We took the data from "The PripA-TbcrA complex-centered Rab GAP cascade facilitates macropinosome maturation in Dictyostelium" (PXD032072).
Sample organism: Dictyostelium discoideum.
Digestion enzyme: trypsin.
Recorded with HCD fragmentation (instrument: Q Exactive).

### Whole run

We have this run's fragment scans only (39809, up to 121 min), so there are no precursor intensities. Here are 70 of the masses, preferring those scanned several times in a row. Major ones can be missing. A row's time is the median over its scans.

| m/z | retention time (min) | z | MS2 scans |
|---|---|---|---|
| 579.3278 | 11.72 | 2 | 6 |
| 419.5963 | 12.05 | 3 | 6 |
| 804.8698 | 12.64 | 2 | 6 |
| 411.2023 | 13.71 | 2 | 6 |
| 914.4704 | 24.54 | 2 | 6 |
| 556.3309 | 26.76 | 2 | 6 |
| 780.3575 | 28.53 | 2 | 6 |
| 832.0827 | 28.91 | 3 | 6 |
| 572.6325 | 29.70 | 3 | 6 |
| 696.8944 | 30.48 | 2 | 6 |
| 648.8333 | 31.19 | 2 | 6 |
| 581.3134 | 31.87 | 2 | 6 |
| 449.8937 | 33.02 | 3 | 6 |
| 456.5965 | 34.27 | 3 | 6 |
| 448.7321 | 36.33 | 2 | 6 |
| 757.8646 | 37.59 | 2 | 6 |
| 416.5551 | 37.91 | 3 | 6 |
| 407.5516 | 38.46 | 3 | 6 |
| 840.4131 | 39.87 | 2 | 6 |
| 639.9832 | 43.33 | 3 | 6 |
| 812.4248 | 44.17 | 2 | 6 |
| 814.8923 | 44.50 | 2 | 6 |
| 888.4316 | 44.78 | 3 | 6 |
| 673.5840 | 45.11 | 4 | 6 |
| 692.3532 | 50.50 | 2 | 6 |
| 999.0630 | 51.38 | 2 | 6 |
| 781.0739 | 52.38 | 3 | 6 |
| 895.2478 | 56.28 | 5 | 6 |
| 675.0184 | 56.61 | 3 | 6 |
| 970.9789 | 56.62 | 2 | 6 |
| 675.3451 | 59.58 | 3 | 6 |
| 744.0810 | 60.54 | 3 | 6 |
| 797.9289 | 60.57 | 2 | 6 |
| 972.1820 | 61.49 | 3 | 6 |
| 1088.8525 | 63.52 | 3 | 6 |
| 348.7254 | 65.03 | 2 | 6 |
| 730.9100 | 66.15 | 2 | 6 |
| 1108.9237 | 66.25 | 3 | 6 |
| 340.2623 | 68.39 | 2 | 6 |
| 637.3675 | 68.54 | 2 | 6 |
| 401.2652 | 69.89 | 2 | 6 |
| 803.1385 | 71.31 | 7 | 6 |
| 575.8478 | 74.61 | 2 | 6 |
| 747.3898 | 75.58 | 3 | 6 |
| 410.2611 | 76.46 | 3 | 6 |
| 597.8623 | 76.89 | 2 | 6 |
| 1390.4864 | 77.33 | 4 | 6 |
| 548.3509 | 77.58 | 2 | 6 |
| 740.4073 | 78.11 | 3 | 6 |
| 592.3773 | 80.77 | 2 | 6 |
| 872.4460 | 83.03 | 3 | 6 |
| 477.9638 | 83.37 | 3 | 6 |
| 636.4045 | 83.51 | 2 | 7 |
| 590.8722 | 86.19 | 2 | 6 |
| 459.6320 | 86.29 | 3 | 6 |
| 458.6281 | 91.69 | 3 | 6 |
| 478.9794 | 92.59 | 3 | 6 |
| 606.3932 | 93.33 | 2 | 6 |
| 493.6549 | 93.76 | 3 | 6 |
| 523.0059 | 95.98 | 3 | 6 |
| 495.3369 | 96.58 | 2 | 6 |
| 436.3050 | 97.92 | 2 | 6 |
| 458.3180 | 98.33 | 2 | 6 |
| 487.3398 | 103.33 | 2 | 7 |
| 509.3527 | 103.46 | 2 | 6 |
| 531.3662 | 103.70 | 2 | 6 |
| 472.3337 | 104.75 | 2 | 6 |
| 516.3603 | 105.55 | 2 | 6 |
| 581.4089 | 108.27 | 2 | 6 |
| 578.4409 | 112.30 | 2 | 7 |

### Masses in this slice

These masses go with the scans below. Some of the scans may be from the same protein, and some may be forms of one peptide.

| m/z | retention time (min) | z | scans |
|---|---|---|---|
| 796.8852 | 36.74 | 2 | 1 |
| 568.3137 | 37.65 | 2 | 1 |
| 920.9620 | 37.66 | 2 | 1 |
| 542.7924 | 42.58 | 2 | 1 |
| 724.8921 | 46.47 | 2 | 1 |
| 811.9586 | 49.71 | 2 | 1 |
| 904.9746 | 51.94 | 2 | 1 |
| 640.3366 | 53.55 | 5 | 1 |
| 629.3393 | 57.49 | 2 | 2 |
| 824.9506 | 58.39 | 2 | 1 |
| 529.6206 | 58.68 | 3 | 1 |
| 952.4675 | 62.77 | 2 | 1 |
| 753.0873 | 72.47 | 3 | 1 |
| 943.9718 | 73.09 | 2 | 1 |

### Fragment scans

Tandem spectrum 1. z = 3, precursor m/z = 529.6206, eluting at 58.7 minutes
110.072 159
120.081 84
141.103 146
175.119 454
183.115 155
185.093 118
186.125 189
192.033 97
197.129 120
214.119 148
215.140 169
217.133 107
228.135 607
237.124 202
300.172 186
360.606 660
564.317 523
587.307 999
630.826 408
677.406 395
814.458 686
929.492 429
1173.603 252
Assigned peaks:
- 175.119: y1
- 564.317: y4
- 677.406: y5
- 814.458: y6
- 929.492: y7
- 1173.603: y9
- 587.307: y9²⁺
- 630.826: y10²⁺
- 228.135: b2
- 185.093: int(SP)
- 186.125: int(NV-CO)
- 214.119: int(NV)
- 110.072: immonium H
- 120.081: immonium F
Suggested sequence: INVSPFDHLFLER (99%)
Protein: Uncharacterized protein (DDB_G0270116, Q55CC8)

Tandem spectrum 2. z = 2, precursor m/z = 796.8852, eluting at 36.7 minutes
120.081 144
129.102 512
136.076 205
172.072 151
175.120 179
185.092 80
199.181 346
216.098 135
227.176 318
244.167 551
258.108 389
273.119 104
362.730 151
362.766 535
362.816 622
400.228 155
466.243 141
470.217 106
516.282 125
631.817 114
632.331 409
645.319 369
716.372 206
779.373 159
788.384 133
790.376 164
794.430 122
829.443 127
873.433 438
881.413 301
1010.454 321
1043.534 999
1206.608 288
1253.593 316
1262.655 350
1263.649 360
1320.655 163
Assigned peaks:
- 244.167: y2
- 516.282: y5
- 645.319: y6
- 873.433: y8
- 1043.534: y10
- 1206.608: y11
- 1320.655: y12
- 172.072: b2
- 273.119: b3
- 129.102: y1-H2O
- 136.076: immonium Y
Suggested sequence: GNTNYGLDIESGQPK (99%)
Protein: T-complex protein 1 subunit theta (cct8, Q552J0)

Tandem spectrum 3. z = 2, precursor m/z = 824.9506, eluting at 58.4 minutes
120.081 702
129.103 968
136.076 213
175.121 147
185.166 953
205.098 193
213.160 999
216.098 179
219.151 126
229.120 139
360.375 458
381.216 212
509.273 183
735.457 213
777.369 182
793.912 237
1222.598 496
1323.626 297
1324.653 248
Assigned peaks:
- 381.216: y3
- 509.273: y4
- 1222.598: y10
- 213.160: b2
- 129.103: y1-H2O
- 185.166: a2
- 216.098: int(TN)
- 120.081: immonium F
Suggested sequence: VLITNEDELLQFSK (90%)
Protein: T-complex protein 1 subunit theta (cct8, Q552J0)

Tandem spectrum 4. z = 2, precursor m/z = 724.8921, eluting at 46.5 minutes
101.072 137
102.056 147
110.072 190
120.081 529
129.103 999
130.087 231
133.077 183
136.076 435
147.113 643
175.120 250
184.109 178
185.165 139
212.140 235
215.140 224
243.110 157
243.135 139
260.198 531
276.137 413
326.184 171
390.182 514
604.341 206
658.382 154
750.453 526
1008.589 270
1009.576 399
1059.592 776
Assigned peaks:
- 147.113: y1
- 260.198: y2
- 750.453: y6
- 1059.592: y9
- 276.137: b2
- 390.182: b3
- 129.103: y1-H2O
- 130.087: y1-NH3
- 212.140: b2-CH4SO
- 326.184: b3-CH4SO
- 120.081: immonium F
Suggested sequence: M[Oxidation]KNPPDPFVFIK (85%)
Protein: Small aggregate formation protein (smlA, P54661)

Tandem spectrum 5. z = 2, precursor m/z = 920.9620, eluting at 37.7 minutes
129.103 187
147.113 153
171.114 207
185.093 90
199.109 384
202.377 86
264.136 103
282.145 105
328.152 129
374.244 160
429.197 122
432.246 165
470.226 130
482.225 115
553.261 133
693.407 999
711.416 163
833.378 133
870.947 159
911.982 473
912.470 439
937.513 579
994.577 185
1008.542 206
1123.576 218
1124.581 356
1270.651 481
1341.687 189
Assigned peaks:
- 147.113: y1
- 374.244: y4
- 711.416: y7
- 937.513: y9
- 1008.542: y10
- 1123.576: y11
- 1270.651: y12
- 1341.687: y13
- 199.109: b2
- 429.197: b4
- 833.378: b8
- 129.103: y1-H2O
- 693.407: y7-H2O
- 282.145: b3-H2O
- 482.225: b5-H2O
- 553.261: b6-H2O
- 171.114: a2
- 328.152: int(PTE)
- 470.226: int(PTEAA)
Suggested sequence: TPTEAAFDAPESHIGVAK (99%)
Protein: Cystathionine beta-synthase (cysB, P46794)

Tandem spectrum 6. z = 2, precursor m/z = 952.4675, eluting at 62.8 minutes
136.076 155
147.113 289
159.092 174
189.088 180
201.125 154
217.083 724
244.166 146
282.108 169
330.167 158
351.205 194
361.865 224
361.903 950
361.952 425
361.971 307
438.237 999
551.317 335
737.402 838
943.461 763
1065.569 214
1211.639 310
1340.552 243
Assigned peaks:
- 147.113: y1
- 351.205: y3
- 438.237: y4
- 551.317: y5
- 737.402: y6
- 1211.639: y10
- 217.083: b2
- 330.167: b3
- 189.088: a2
- 201.125: int(LS)
- 159.092: immonium W
Suggested sequence: SELSQM[Oxidation]FQQAWISGFK selected as M+1 (99%)
Protein: Recoverin family protein DDB_G0274781 (DDB_G0274781, Q86A72)

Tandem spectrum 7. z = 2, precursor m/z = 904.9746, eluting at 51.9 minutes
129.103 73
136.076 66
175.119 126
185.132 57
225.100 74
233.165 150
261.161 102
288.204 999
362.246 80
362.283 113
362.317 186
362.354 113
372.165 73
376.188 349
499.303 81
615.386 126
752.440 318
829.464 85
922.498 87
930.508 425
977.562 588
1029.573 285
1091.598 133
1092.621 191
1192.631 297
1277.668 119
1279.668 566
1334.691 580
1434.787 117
Assigned peaks:
- 175.119: y1
- 288.204: y2
- 615.386: y5
- 752.440: y6
- 977.562: y8
- 1091.598: y9
- 1277.668: y11
- 1334.691: y12
- 261.161: b2
- 376.188: b3
- 233.165: a2
Suggested sequence: IFDVGGENPQHLVDLR (99%)
Protein: Protein SEC13 homolog (sec13, Q54DS8)

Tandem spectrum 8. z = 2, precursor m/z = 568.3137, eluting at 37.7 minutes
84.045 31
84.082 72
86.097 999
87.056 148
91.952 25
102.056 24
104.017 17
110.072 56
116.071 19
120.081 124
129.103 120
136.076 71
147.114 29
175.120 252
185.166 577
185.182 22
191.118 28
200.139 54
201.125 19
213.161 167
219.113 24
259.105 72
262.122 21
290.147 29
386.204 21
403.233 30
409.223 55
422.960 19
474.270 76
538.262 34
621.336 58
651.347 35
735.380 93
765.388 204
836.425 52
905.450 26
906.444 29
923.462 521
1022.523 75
Assigned peaks:
- 175.120: y1
- 290.147: y2
- 403.233: y3
- 474.270: y4
- 621.336: y5
- 735.380: y6
- 836.425: y7
- 923.462: y8
- 1022.523: y9
- 213.161: b2
- 386.204: y3-NH3
- 905.450: y8-H2O
- 906.444: y8-NH3
- 185.166: a2
- 191.118: int(FA-CO)
- 219.113: int(FA)
- 262.122: int(NF)
- 86.097: immonium L/I
- 87.056: immonium N
- 120.081: immonium F
Suggested sequence: IVSTNFAIDR (99%)
Protein: Small aggregate formation protein (smlA, P54661)

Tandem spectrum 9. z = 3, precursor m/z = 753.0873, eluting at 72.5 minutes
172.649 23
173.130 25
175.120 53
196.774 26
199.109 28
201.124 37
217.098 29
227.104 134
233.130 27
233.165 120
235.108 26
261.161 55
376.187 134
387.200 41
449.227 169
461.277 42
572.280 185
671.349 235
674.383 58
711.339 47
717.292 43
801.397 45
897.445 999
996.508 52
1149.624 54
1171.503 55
Assigned peaks:
- 175.120: y1
- 387.200: y3
- 572.280: y5
- 671.349: y6
- 897.445: y8
- 449.227: y8²⁺
- 996.508: y9
- 261.161: b2
- 376.187: b3
- 233.165: a2
- 173.130: int(SL-CO)
- 199.109: int(PE-CO)
- 201.124: int(SL)
- 227.104: int(PE)
Suggested sequence: FLDIVKPFTSLVPEVGQPDR (90%)
Protein: Protein transport protein Sec61 subunit alpha (sec61a, Q54XK2)

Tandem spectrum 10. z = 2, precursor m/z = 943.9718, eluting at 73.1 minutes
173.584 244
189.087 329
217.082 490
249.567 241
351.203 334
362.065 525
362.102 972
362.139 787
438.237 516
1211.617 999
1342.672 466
Assigned peaks:
- 351.203: y3
- 438.237: y4
- 1211.617: y10
- 1342.672: y11
- 217.082: b2
- 189.087: a2
Suggested sequence: SELSQMFQQAWISGFK (90%)
Protein: Recoverin family protein DDB_G0274781 (DDB_G0274781, Q86A72)

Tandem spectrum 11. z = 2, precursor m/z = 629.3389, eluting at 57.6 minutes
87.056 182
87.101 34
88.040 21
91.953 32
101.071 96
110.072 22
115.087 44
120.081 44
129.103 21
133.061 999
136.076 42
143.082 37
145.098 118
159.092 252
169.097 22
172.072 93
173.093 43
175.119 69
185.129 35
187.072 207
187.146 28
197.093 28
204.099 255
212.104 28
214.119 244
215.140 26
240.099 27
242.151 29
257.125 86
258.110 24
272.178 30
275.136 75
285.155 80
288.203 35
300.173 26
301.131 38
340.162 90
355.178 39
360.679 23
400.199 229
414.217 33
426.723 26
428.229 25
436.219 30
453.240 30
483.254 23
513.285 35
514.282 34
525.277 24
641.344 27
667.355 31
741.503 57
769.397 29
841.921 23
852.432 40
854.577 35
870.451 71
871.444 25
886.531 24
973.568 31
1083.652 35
Assigned peaks: no assignments
Suggested sequence: not identified

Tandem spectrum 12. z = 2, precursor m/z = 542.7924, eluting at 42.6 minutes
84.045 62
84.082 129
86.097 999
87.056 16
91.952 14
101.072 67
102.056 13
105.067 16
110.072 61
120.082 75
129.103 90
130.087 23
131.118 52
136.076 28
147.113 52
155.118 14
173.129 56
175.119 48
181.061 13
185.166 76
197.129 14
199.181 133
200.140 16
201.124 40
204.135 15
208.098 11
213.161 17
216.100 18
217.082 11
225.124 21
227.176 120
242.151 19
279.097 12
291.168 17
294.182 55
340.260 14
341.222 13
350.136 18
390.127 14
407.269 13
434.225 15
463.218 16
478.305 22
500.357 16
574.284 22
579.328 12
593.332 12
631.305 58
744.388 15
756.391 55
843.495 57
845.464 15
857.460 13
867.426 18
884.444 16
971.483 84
Assigned peaks:
- 147.113: y1
- 294.182: y2
- 407.269: y3
- 478.305: y4
- 593.332: y5
- 756.391: y6
- 971.483: y8
- 201.124: b2
- 129.103: y1-H2O
- 130.087: y1-NH3
- 867.426: y7-NH3
- 173.129: a2
- 216.100: int(SQ)
- 279.097: int(YD)
- 350.136: int(YDA)
- 463.218: int(YDAL)
- 84.045: immonium Q-NH3
- 84.082: immonium K-NH3
- 86.097: immonium L/I
- 101.072: immonium Q
- 120.082: immonium F
- 136.076: immonium Y
Suggested sequence: ISQYDALFK (99%)
Protein: Uncharacterized protein (DDB_G0270116, Q55CC8)

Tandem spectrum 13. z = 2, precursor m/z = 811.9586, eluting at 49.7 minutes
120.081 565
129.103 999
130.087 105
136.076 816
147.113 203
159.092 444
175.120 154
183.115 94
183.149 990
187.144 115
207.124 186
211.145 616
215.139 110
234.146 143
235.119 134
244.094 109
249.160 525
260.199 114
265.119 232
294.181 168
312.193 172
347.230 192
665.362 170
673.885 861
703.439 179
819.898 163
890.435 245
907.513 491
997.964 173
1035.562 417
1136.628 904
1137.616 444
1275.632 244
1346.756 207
Assigned peaks:
- 147.113: y1
- 234.146: y2
- 347.230: y3
- 907.513: y9
- 1136.628: y11
- 1346.756: y13
- 673.885: y13²⁺
- 129.103: y1-H2O
- 130.087: y1-NH3
- 665.362: y13-NH3²⁺
- 249.160: a2
- 183.149: int(IP-CO)
- 187.144: int(IT-CO)
- 211.145: int(IP)
- 215.139: int(IT)
- 294.181: int(PIT-H2O)
- 312.193: int(PIT)
- 136.076: immonium Y
Suggested sequence: YIPITQSTSLATLSK (99%)
Protein: Cystathionine beta-synthase (cysB, P46794)

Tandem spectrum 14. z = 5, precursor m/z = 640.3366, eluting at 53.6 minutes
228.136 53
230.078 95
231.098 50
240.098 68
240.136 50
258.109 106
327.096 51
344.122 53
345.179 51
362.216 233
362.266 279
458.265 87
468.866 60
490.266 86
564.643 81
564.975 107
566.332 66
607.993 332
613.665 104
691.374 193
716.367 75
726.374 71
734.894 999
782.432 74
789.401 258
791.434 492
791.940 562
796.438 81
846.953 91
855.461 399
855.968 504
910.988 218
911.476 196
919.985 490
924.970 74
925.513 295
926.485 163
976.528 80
Assigned peaks: no assignments
Suggested sequence: unassigned

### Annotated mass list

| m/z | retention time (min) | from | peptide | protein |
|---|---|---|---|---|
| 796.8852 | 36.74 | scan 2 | GNTNYGLDIESGQPK | cct8 |
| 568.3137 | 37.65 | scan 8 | IVSTNFAIDR | smlA |
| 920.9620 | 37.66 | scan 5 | TPTEAAFDAPESHIGVAK | cysB |
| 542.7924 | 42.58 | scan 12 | ISQYDALFK | Uncharacterized protein (Q55CC8) |
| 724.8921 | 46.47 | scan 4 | M[Oxidation]KNPPDPFVFIK | smlA |
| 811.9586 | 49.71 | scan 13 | YIPITQSTSLATLSK | cysB |
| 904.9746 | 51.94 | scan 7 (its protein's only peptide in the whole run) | IFDVGGENPQHLVDLR | sec13 (rests on one peptide) |
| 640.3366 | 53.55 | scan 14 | unknown | - |
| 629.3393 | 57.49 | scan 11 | unknown | - |
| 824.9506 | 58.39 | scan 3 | VLITNEDELLQFSK | cct8 |
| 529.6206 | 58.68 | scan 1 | INVSPFDHLFLER | Uncharacterized protein (Q55CC8) |
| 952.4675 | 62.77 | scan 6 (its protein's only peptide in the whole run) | SELSQM[Oxidation]FQQAWISGFK selected as M+1 | DDB_G0274781 (rests on one peptide) |
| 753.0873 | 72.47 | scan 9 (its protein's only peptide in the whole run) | FLDIVKPFTSLVPEVGQPDR | sec61a (rests on one peptide) |
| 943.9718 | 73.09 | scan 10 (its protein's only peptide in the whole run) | SELSQMFQQAWISGFK | DDB_G0274781 (rests on one peptide) |

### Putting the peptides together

- Scans 1 and 12: 2 peptides of Uncharacterized protein (DDB_G0270116, Q55CC8). These scans cover residues 69-77 and 105-117 of its 186 residues.
- Scans 2 and 3: 2 peptides of T-complex protein 1 subunit theta (cct8, Q552J0). These scans cover residues 251-264 and 468-482 of its 537 residues.
- Scans 4 and 8: 2 peptides of Small aggregate formation protein (smlA, P54661). These scans cover residues 61-70 and 74-85 of its 283 residues.
- Scans 5 and 13: 2 peptides of Cystathionine beta-synthase (cysB, P46794). These scans cover residues 145-162 and 448-462 of its 498 residues.